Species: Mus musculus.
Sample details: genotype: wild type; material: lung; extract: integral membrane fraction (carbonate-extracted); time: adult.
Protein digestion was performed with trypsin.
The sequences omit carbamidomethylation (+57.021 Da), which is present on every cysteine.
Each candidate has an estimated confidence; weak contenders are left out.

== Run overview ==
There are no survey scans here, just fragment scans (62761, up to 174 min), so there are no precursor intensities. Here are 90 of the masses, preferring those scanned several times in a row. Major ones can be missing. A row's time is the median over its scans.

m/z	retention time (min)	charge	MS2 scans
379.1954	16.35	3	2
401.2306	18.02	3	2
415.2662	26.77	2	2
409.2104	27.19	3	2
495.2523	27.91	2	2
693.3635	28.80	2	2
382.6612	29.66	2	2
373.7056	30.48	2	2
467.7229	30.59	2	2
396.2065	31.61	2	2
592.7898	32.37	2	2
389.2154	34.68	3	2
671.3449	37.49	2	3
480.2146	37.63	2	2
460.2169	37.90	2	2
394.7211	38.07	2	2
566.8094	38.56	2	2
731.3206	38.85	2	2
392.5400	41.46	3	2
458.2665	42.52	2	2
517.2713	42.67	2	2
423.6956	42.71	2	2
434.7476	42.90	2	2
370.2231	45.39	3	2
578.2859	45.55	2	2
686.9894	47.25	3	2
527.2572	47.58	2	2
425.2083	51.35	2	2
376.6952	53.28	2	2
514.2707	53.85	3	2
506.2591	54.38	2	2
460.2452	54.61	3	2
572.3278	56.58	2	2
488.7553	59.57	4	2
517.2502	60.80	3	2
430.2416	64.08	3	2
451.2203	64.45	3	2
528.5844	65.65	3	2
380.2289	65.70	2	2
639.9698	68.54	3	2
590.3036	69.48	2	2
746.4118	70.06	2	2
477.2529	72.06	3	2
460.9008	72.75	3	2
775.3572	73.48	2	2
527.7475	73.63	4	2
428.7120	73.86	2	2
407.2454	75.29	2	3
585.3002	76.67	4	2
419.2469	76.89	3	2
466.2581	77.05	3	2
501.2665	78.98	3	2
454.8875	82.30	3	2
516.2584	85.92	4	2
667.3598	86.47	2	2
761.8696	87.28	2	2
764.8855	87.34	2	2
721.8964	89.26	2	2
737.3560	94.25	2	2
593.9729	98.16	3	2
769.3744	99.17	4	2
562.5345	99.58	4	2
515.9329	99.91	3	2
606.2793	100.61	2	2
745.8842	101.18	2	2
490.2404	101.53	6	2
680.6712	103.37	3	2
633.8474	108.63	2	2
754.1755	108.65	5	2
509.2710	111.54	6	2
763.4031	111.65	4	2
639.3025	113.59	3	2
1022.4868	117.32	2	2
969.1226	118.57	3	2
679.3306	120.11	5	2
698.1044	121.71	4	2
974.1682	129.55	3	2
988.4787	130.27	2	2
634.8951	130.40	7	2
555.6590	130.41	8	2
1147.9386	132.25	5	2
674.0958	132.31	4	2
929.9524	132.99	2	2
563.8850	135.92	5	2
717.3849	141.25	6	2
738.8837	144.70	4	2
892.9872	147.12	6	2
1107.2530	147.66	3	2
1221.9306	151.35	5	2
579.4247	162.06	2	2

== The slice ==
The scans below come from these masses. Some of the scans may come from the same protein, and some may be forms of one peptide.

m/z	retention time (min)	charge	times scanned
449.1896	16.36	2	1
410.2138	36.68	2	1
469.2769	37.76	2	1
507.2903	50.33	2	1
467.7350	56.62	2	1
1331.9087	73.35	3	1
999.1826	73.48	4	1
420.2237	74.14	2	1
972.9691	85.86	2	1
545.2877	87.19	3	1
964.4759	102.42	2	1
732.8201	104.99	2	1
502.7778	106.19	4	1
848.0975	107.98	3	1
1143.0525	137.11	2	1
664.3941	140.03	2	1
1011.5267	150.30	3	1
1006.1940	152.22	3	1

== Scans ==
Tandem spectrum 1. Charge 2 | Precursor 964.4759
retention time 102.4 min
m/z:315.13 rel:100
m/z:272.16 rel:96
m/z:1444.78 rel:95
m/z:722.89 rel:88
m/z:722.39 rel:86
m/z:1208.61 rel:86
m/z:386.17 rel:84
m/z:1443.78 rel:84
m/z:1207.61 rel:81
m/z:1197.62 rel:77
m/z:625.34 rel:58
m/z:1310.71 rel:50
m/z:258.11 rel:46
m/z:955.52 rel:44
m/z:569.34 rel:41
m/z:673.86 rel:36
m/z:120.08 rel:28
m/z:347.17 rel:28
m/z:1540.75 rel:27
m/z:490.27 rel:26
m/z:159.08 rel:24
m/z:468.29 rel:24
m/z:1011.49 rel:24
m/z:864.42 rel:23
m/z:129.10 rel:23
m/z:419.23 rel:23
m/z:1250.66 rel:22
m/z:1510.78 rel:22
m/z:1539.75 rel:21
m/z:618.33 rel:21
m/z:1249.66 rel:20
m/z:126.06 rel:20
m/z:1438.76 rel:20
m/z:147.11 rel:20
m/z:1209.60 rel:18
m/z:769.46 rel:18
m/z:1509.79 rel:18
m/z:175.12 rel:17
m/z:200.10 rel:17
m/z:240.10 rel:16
Proposed peptide: STSIGSSTPVFSMSSPISR
Match probability: 0.90
Peak annotations:
120.08 → F immonium
175.12 → y1
258.11 → b3-H2O
864.42 → y8
1011.49 → y9
1207.61 → y11
1208.61 → y11 isotope
1539.75 → y15
1540.75 → y15 isotope
Likely co-fragmented peptide: SALFAQINQGESITHALK/2 at m/z 964.52, with y1 147.11, b2 159.08, b3 272.16, b4 419.23, y4 468.29, b5 490.27, y5 569.34, b6 618.33, y7 769.46, y9 955.52, y11 1197.62, y12 1310.71, y13 1438.76, y14 1509.79

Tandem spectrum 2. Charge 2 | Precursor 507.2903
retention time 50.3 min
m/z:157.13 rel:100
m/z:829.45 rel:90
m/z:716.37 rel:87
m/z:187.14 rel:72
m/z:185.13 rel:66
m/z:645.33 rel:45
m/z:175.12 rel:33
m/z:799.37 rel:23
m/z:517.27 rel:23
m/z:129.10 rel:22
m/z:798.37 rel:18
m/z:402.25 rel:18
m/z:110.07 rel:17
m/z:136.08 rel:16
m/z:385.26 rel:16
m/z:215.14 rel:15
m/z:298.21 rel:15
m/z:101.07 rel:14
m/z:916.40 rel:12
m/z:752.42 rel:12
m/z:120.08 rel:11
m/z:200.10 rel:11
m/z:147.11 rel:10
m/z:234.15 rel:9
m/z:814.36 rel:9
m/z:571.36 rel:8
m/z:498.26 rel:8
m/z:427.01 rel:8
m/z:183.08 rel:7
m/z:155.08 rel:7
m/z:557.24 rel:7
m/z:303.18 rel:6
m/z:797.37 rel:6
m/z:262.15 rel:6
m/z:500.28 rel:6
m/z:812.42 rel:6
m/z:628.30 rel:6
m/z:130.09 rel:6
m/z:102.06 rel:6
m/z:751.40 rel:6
Proposed peptide: AILAQDVQR
Match probability: 0.99
Peak annotations:
101.07 → Q immonium
157.13 → a2
175.12 → y1
185.13 → b2
200.10 → int. AQ
298.21 → b3
303.18 → y2
402.25 → y3
517.27 → y4
628.30 → y5-NH3
645.33 → y5
716.37 → y6
812.42 → y7-NH3
829.45 → y7

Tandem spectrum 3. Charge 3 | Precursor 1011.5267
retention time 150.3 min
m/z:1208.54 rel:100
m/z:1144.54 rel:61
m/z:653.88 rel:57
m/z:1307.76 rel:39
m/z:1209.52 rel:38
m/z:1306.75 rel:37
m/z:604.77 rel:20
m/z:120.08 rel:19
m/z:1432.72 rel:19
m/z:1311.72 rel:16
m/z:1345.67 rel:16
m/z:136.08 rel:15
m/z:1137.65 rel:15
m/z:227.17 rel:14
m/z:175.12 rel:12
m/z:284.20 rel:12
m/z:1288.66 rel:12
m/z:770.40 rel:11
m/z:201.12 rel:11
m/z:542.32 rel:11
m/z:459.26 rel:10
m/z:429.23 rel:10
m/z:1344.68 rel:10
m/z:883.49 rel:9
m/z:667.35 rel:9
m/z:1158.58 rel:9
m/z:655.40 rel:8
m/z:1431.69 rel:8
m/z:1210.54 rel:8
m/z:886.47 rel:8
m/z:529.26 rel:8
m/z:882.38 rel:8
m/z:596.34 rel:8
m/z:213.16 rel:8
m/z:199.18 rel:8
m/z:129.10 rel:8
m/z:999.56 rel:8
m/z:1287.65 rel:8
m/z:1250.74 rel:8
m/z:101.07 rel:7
Proposed peptide: SSPGSLGAIISILDLLSTVPTQVNSEM[Oxidation]MR
Match probability: 0.50
Other candidates: SSPGSLGAIISILDLLSTVPTQVNSEMM[Oxidation]R (prob. 0.40)
The site of the modification is ambiguous.
Peak annotations, taking the likeliest candidate:
101.07 → Q immonium
175.12 → y1
429.23 → int. SILD
529.26 → b6
604.77 → y10++
770.40 → b9
882.38 → y7
883.49 → b10
1144.54 → y10-CH4SO
1208.54 → y10
1311.72 → b14
1431.69 → y13-CH4SO

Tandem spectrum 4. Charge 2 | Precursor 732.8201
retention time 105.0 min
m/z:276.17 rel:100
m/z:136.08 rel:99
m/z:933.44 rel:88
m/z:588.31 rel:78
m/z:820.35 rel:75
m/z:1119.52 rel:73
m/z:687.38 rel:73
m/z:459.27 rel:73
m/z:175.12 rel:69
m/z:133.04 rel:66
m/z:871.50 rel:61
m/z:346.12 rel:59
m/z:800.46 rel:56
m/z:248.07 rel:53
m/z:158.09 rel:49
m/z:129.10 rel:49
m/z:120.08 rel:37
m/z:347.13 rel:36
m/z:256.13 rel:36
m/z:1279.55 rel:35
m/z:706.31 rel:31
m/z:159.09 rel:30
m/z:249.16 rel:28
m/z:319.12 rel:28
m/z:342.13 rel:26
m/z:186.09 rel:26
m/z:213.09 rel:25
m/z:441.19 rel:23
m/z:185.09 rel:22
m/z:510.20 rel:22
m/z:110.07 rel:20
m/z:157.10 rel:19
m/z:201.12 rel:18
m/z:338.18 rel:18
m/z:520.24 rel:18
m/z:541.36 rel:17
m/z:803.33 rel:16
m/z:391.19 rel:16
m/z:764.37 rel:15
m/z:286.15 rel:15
Proposed peptide: NACWLNWEDTR
Match probability: 0.99
Peak annotations:
133.04 → C(cam) immonium
158.09 → a2
159.09 → W immonium
175.12 → y1
186.09 → b2
276.17 → y2
346.12 → b3
391.19 → y3
520.24 → y4
706.31 → y5
803.33 → y6-NH3
820.35 → y6
933.44 → y7
1119.52 → y8
1279.55 → y9
Likely co-fragmented peptide: SCVYISSSPDEVALVEGVQR/3 at m/z 732.36, with b2 248.07, y4 459.27, b4 510.20, y5 588.31, y6 687.38, y7 800.46, y8 871.50

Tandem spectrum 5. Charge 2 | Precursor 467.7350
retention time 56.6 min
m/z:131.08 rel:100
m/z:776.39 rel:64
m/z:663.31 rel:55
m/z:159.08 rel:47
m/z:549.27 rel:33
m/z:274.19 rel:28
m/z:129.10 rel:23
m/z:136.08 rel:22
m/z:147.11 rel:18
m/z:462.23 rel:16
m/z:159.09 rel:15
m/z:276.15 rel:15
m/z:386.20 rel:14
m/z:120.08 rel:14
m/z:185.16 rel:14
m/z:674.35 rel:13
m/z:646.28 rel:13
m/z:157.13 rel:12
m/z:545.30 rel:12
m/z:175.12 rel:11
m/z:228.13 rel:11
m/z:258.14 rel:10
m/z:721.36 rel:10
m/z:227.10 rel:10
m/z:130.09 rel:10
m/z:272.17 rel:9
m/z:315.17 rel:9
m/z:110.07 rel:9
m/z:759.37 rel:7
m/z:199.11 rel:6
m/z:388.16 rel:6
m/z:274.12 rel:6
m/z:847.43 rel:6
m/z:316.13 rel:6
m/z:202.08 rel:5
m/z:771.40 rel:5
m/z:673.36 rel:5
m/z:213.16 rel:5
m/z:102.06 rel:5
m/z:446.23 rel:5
Proposed peptide: SALNSWEK
Match probability: 0.99
Peak annotations:
102.06 → E immonium
129.10 → y1-H2O
130.09 → y1-NH3
131.08 → a2
147.11 → y1
159.08 → b2
159.09 → W immonium
202.08 → int. NS
228.13 → int. LN
258.14 → y2-H2O
274.12 → int. SW
276.15 → y2
315.17 → int. LNS
316.13 → int. WE
386.20 → b4
388.16 → int. NSW
462.23 → y3
549.27 → y4
646.28 → y5-NH3
663.31 → y5
759.37 → y6-NH3
776.39 → y6
847.43 → y7

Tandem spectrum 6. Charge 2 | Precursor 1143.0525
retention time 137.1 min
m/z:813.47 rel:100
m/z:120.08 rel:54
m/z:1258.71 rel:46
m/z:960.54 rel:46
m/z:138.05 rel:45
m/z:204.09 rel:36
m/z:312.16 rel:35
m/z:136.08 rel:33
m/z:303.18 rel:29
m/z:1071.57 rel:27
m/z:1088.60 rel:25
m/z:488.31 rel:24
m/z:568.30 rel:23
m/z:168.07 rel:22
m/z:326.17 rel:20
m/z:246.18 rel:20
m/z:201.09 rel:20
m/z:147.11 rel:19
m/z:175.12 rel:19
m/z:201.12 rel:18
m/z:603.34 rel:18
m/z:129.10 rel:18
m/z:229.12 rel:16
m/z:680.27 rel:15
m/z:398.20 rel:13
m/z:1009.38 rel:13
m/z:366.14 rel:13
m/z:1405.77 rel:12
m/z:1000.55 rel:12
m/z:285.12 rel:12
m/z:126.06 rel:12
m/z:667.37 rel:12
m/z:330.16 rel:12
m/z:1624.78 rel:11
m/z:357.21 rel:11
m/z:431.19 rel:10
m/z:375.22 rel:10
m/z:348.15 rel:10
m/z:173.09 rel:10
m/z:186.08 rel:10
Proposed peptide: EAFTDSDNFGIQFPLDLEVK
Match probability: 0.99
Peak annotations:
120.08 → F immonium
129.10 → y1-H2O
147.11 → y1
173.09 → a2
201.09 → b2
201.12 → int. LD-CO
229.12 → int. LD
246.18 → y2
326.17 → int. PLD
348.15 → b3
357.21 → y3-H2O
375.22 → y3
431.19 → b4-H2O
488.31 → y4
568.30 → int. PLDLE
603.34 → y5
667.37 → int. PLDLEV
813.47 → y7
960.54 → y8
1009.38 → b9-H2O
1071.57 → y9-NH3
1088.60 → y9
1258.71 → y11
1405.77 → y12

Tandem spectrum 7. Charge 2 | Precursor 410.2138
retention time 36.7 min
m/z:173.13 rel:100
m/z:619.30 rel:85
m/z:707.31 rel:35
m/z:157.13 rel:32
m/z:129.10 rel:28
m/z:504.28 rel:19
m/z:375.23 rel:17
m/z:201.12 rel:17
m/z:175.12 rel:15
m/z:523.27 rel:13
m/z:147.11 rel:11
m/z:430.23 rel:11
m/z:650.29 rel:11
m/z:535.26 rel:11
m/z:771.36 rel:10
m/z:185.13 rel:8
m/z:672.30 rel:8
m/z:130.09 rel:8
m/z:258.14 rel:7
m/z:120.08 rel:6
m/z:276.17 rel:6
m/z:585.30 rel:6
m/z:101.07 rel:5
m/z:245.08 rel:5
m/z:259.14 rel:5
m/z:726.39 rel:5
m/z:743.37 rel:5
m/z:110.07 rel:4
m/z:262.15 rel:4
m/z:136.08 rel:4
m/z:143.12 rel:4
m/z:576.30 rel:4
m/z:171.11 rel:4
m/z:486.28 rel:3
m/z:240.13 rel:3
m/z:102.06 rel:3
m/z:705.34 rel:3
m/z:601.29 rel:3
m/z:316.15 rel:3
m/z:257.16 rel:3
Proposed peptide: SLDEVTR
Match probability: 0.99
Peak annotations:
102.06 → E immonium
173.13 → a2
175.12 → y1
201.12 → b2
245.08 → int. DE
259.14 → y2-NH3
276.17 → y2
316.15 → b3
375.23 → y3
504.28 → y4
601.29 → y5-H2O
619.30 → y5

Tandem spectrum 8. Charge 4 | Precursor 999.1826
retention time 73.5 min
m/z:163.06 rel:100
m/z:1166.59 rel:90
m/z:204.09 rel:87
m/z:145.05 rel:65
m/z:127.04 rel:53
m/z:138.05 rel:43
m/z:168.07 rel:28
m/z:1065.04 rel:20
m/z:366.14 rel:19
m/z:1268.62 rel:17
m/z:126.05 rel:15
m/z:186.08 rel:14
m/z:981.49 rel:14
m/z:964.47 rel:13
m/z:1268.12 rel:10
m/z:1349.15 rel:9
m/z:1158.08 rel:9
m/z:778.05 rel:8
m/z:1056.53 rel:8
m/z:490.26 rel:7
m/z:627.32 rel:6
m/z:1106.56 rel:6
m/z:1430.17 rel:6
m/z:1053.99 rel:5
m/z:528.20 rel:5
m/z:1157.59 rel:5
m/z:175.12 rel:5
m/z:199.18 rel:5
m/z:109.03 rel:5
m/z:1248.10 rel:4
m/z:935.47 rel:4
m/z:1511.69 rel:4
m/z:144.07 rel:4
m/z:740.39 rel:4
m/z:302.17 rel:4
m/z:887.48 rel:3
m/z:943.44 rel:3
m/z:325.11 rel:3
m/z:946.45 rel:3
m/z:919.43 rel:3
Proposed peptide: LLQQQSN[Glycan:HexNAc2Hex9]QSSQFLHSVER
Match probability: 0.90
Peak annotations:
138.05 → HexNAc fragment oxonium
144.07 → HexNAc fragment oxonium
168.07 → HexNAc-2H2O oxonium
175.12 → y1
186.08 → HexNAc-H2O oxonium
199.18 → a2
204.09 → HexNAc oxonium
366.14 → HexHexNAc oxonium
490.26 → y4
528.20 → Hex2HexNAc oxonium
627.32 → y5
740.39 → y6
778.05 → Y1+++
887.48 → y7
943.44 → y16-NH3++
1065.04 → Y0++
1166.59 → Y1++
1268.12 → Y2++
1268.62 → Y2++ isotope
1349.15 → Y3++
1430.17 → Y4++

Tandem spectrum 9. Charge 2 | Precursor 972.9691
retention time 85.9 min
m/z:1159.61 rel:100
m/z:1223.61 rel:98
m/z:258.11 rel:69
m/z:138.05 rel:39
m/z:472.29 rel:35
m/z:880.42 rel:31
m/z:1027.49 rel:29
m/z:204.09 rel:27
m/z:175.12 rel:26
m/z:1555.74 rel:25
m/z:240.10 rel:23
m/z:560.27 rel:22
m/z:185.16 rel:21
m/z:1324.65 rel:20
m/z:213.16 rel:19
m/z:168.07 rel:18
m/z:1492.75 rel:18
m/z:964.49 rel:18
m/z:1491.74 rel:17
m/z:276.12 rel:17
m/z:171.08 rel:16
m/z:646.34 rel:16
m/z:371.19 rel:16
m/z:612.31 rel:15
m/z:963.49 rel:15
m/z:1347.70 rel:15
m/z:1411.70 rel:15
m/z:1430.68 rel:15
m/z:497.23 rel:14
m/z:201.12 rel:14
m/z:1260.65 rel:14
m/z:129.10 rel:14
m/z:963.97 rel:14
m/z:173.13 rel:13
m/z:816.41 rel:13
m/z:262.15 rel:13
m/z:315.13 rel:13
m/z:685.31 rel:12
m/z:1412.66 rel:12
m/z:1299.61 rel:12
Proposed peptide: STSIGSSTPVFSM[Oxidation]SSPISR via the M+1 peak
Match probability: 0.90
Peak annotations:
171.08 → b2-H2O
173.13 → int. SI-CO
175.12 → y1
201.12 → int. SI
258.11 → b3-H2O
262.15 → y2
276.12 → b3
371.19 → b4-H2O
472.29 → y4
612.31 → y11++
646.34 → y6
880.42 → y8
963.49 → y9-CH4SO
963.97 → p-NH3++
1027.49 → y9
1159.61 → y11-CH4SO
1223.61 → y11
1260.65 → y12-CH4SO
1324.65 → y12
1411.70 → y13
1491.74 → y15-CH4SO
1492.75 → y15-CH4SO isotope
1555.74 → y15

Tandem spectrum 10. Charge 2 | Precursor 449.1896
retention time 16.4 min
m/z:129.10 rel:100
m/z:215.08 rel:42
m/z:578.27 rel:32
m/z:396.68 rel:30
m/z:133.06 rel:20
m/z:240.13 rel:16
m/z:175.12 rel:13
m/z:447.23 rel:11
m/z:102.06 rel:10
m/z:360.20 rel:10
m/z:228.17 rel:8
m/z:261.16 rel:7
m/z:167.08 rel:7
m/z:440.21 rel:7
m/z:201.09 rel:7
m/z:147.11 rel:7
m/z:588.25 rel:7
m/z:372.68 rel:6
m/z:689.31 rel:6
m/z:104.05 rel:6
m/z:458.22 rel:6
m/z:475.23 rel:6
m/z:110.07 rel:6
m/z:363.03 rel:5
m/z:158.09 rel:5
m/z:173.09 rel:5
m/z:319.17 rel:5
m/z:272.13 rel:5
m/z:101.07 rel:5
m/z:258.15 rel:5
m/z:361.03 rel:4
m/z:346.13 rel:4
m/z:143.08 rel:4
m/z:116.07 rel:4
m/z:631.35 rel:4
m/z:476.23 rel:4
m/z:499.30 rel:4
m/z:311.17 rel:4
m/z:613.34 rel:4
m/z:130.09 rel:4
Proposed peptide: not identified

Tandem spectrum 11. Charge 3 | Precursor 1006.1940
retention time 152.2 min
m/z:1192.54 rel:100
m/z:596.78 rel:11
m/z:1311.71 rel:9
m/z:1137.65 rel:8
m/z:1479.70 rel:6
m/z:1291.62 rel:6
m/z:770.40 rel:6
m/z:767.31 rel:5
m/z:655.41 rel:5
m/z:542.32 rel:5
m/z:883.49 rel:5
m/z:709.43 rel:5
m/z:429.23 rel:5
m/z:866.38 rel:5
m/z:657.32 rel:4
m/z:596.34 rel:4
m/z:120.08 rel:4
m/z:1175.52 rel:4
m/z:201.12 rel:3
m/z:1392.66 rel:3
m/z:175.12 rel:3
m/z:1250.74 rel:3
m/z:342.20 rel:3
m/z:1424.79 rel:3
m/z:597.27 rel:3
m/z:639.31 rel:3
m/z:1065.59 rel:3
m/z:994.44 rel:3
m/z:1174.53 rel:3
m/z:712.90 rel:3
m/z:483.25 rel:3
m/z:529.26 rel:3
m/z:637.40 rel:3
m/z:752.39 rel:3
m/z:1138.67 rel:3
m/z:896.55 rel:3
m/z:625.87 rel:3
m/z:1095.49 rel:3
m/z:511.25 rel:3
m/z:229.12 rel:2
Proposed peptide: SSPGSLGAIISILDLLSTVPTQVNSEMMR
Match probability: 0.99
Peak annotations:
175.12 → y1
201.12 → int. SL
229.12 → int. LD
342.20 → int. ILD
429.23 → int. SILD
483.25 → int. PGSLGA
511.25 → b6-H2O
529.26 → b6
596.78 → y10++
639.31 → b8-H2O
657.32 → b8
752.39 → b9-H2O
767.31 → y6
770.40 → b9
866.38 → y7
883.49 → b10
994.44 → y8
1065.59 → b12-H2O
1095.49 → y9
1174.53 → y10-H2O
1175.52 → y10-NH3
1192.54 → y10
1291.62 → y11
1311.71 → b14
1392.66 → y12
1424.79 → b15
1479.70 → y13

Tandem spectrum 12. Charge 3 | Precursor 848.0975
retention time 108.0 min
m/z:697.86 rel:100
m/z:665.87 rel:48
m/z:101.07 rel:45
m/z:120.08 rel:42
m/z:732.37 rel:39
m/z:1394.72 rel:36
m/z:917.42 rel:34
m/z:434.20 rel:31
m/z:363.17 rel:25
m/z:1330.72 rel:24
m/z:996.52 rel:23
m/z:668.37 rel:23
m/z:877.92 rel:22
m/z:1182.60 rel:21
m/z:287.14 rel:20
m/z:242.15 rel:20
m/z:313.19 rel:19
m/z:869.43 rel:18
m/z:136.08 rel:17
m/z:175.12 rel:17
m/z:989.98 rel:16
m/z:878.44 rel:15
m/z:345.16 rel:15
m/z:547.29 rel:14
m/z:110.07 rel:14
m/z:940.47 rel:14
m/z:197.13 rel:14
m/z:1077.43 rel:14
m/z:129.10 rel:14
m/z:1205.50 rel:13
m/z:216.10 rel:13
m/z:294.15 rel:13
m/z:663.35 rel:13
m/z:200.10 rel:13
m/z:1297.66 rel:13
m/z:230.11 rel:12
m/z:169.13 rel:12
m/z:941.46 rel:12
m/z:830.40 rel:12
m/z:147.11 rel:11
Proposed peptide: FSQALQLGDSTPPFLAHPNVQM[Oxidation]K
Match probability: 0.99
Peak annotations:
101.07 → Q immonium
110.07 → H immonium
120.08 → F immonium
129.10 → y1-H2O
147.11 → y1
200.10 → int. QA
216.10 → int. SQ
242.15 → int. LQ
287.14 → int. SQA
294.15 → y2
313.19 → int. QAL
345.16 → b3-H2O
363.17 → b3
434.20 → b4
547.29 → b5
665.87 → y12-CH4SO++
668.37 → y6-CH4SO
697.86 → y12++
732.37 → y6
869.43 → y7
877.92 → y16++
940.47 → y8
989.98 → y18-NH3++
1297.66 → y11
1330.72 → y12-CH4SO
1394.72 → y12

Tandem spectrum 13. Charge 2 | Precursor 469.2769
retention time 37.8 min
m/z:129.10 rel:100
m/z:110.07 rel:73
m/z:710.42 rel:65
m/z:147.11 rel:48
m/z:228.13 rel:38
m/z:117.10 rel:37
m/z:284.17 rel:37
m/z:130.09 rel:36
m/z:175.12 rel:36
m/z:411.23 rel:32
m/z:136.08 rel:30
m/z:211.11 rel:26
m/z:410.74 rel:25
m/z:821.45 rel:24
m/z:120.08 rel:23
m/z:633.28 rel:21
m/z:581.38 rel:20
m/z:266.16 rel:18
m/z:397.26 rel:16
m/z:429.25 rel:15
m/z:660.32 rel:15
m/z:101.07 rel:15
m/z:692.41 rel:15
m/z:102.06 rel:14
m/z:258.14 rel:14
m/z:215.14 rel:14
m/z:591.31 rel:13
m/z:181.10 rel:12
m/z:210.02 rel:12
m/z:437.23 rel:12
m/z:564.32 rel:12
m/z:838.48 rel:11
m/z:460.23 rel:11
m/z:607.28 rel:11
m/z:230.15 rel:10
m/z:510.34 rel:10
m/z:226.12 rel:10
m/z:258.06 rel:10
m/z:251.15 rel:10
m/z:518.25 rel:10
Proposed peptide: VQEALLHK
Match probability: 0.99
Peak annotations:
101.07 → Q immonium
102.06 → E immonium
110.07 → H immonium
129.10 → y1-H2O
130.09 → y1-NH3
147.11 → y1
211.11 → b2-NH3
228.13 → b2
251.15 → int. LH
266.16 → y2-H2O
284.17 → y2
397.26 → y3
410.74 → y7-H2O++
411.23 → y7-NH3++
510.34 → y4
581.38 → y5
692.41 → y6-H2O
710.42 → y6
821.45 → y7-NH3
838.48 → y7

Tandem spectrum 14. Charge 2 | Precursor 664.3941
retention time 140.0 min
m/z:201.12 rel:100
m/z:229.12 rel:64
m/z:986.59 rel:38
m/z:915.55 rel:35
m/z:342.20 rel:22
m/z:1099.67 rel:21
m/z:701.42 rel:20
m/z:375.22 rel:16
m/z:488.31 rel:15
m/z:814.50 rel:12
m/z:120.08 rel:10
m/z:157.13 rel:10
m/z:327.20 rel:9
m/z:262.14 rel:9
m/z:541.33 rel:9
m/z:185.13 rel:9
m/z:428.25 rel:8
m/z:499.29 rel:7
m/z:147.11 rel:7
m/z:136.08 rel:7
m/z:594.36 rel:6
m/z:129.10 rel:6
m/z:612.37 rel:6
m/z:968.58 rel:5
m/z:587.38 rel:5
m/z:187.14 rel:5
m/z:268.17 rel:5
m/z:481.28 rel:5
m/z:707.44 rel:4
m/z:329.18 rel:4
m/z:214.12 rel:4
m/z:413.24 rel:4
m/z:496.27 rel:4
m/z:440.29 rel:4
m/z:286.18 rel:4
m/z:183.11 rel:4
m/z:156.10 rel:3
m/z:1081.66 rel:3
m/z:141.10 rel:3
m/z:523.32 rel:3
Proposed peptide: DILATINVILDK
Match probability: 0.99
Peak annotations:
129.10 → y1-H2O
147.11 → y1
157.13 → int. LA-CO
185.13 → int. LA
201.12 → a2
214.12 → int. NV
229.12 → b2
262.14 → y2
268.17 → int. LAT-H2O
286.18 → int. LAT
327.20 → int. INV
329.18 → int. TIN
342.20 → b3
375.22 → y3
413.24 → b4
428.25 → int. TINV
440.29 → int. INVI
488.31 → y4
496.27 → b5-H2O
541.33 → y10-H2O++
587.38 → y5
701.42 → y6
814.50 → y7
915.55 → y8
968.58 → y9-H2O
986.59 → y9
1081.66 → y10-H2O
1099.67 → y10

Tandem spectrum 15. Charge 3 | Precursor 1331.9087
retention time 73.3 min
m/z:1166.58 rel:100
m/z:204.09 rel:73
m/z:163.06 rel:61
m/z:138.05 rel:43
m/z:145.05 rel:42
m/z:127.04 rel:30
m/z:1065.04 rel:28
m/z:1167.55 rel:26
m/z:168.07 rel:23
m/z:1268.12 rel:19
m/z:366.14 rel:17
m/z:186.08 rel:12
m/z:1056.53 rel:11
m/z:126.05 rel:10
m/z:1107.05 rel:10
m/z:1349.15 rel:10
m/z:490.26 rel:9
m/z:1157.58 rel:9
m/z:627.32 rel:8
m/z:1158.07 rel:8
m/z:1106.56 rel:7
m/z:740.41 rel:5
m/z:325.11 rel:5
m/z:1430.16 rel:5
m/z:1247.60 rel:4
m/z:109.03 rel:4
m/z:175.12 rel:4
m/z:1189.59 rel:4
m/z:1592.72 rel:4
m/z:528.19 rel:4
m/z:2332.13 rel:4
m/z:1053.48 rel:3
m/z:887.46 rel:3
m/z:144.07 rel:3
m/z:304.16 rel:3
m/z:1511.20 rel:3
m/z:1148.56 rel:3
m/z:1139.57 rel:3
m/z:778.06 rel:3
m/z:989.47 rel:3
Proposed peptide: LLQQQSN[Glycan:HexNAc2Hex9]QSSQFLHSVER
Match probability: 0.90
Peak annotations:
138.05 → HexNAc fragment oxonium
144.07 → HexNAc fragment oxonium
168.07 → HexNAc-2H2O oxonium
175.12 → y1
186.08 → HexNAc-H2O oxonium
204.09 → HexNAc oxonium
304.16 → y2
366.14 → HexHexNAc oxonium
490.26 → y4
528.19 → Hex2HexNAc oxonium
627.32 → y5
740.41 → y6
778.06 → Y1+++
1065.04 → Y0++
1166.58 → Y1++
1189.59 → y10
1268.12 → Y2++
1349.15 → Y3++
1430.16 → Y4++
1511.20 → Y5++

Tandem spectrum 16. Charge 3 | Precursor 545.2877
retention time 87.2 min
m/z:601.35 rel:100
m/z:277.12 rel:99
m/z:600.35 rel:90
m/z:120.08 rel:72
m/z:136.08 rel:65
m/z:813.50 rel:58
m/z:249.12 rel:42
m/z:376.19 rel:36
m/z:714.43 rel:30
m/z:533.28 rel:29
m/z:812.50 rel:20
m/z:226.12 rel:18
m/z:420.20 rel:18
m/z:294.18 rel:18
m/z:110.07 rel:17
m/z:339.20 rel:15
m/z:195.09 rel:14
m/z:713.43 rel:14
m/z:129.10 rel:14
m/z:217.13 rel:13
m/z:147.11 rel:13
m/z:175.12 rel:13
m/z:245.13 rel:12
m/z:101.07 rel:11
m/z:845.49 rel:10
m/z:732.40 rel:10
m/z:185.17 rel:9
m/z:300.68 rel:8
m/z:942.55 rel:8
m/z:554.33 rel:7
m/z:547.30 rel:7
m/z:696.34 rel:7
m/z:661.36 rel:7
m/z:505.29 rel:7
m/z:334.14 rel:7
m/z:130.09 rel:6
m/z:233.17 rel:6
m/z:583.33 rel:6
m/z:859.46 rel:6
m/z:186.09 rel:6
Proposed peptide: GHPQIYQQQFIFK
Match probability: 0.99
Peak annotations:
101.07 → Q immonium
110.07 → H immonium
120.08 → F immonium
129.10 → y1-H2O
130.09 → y1-NH3
136.08 → Y immonium
147.11 → y1
195.09 → b2
294.18 → y2
339.20 → int. PQI
420.20 → b4
505.29 → a5
533.28 → b5
554.33 → y4
696.34 → b6

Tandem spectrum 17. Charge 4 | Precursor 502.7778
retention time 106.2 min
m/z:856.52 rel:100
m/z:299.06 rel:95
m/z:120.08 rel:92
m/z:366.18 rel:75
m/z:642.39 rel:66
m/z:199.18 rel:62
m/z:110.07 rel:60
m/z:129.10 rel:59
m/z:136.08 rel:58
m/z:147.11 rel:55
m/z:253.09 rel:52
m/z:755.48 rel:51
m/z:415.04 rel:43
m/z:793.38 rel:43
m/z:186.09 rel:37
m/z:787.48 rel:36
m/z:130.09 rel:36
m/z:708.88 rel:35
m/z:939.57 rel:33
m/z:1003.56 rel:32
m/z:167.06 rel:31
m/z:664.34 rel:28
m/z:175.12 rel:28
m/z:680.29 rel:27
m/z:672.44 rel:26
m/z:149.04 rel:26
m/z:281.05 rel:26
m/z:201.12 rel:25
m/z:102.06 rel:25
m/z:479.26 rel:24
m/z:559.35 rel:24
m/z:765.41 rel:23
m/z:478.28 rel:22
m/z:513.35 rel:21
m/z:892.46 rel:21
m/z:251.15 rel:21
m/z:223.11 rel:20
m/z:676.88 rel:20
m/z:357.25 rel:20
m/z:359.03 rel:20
Proposed peptide: ILDHLGQEVM[Oxidation]TLERPLK
Match probability: 0.99
Peak annotations:
102.06 → E immonium
110.07 → H immonium
129.10 → y1-H2O
130.09 → y1-NH3
147.11 → y1
199.18 → a2
357.25 → y3
366.18 → int. LDH
479.26 → b4
513.35 → y4
642.39 → y5
676.88 → y12-CH4SO++
708.88 → y12++
755.48 → y6
856.52 → y7
939.57 → y8-CH4SO
1003.56 → y8

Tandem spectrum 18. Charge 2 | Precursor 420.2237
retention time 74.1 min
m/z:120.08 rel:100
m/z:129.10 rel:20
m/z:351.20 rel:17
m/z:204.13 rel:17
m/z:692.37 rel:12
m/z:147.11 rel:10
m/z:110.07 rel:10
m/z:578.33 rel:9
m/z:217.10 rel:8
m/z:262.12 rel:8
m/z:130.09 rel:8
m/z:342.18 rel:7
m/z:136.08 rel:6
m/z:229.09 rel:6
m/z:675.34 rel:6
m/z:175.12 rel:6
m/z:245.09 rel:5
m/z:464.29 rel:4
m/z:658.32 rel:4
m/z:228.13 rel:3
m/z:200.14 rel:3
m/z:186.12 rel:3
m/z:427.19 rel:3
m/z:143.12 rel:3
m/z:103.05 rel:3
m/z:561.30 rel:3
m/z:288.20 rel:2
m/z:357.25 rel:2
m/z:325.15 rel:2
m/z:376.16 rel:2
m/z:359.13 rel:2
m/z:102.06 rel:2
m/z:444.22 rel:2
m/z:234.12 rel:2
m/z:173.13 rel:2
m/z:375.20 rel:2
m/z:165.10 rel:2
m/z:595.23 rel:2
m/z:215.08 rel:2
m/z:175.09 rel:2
Proposed peptide: FNNLFGK
Match probability: 0.99
Peak annotations:
120.08 → F immonium
129.10 → y1-H2O
130.09 → y1-NH3
147.11 → y1
186.12 → y2-H2O
200.14 → int. NL-CO
204.13 → y2
228.13 → int. NL
229.09 → int. NN
234.12 → a2
245.09 → b2-NH3
262.12 → b2
342.18 → int. NNL
351.20 → y3
359.13 → b3-NH3
375.20 → int. NLF
376.16 → b3
464.29 → y4
561.30 → y5-NH3
578.33 → y5
675.34 → y6-NH3
692.37 → y6

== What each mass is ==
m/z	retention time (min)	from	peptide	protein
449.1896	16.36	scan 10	no label	-
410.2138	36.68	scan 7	SLDEVTR	Plscr2
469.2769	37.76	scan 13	VQEALLHK	Adgrf5
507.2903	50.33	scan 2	AILAQDVQR	Adgrf5
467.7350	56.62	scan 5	SALNSWEK	Adgrf5
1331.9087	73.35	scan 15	LLQQQSN[Glycan:HexNAc2Hex9]QSSQFLHSVER	Adgrf5
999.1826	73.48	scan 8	LLQQQSN[Glycan:HexNAc2Hex9]QSSQFLHSVER	Adgrf5
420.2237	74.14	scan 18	FNNLFGK	Adgrf5
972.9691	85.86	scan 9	STSIGSSTPVFSM[Oxidation]SSPISR via the M+1 peak	Adgrf5
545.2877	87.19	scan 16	GHPQIYQQQFIFK	Adgrf5
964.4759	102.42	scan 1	STSIGSSTPVFSMSSPISR	Adgrf5
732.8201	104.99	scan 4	NACWLNWEDTR	Adgrf5
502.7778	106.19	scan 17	ILDHLGQEVM[Oxidation]TLERPLK	Plscr2
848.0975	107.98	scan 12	FSQALQLGDSTPPFLAHPNVQM[Oxidation]K	Adgrf5
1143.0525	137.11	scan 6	EAFTDSDNFGIQFPLDLEVK	Plscr2
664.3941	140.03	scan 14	DILATINVILDK	Adgrf5
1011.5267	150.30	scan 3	SSPGSLGAIISILDLLSTVPTQVNSEM[Oxidation]MR (site uncertain)	Adgrf5
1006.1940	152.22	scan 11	SSPGSLGAIISILDLLSTVPTQVNSEMMR	Adgrf5

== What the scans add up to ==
- Scans 1, 2, 3, 4, 5, 8, 9, 11, 12, 13, 14, 15, 16 and 18: 11 peptides of Adhesion G protein-coupled receptor F5 (Adgrf5, G5E8Q8). These scans cover residues 764-853, 860-872, 906-914, 1162-1172, 1275-1282, 1295-1313 and 1315-1321 of its 1348 residues.
- Scans 6, 7 and 17: 3 peptides of Phospholipid scramblase 2 (Plscr2, Q9DCW2). These scans cover residues 162-178, 247-253 and 267-286 of its 307 residues.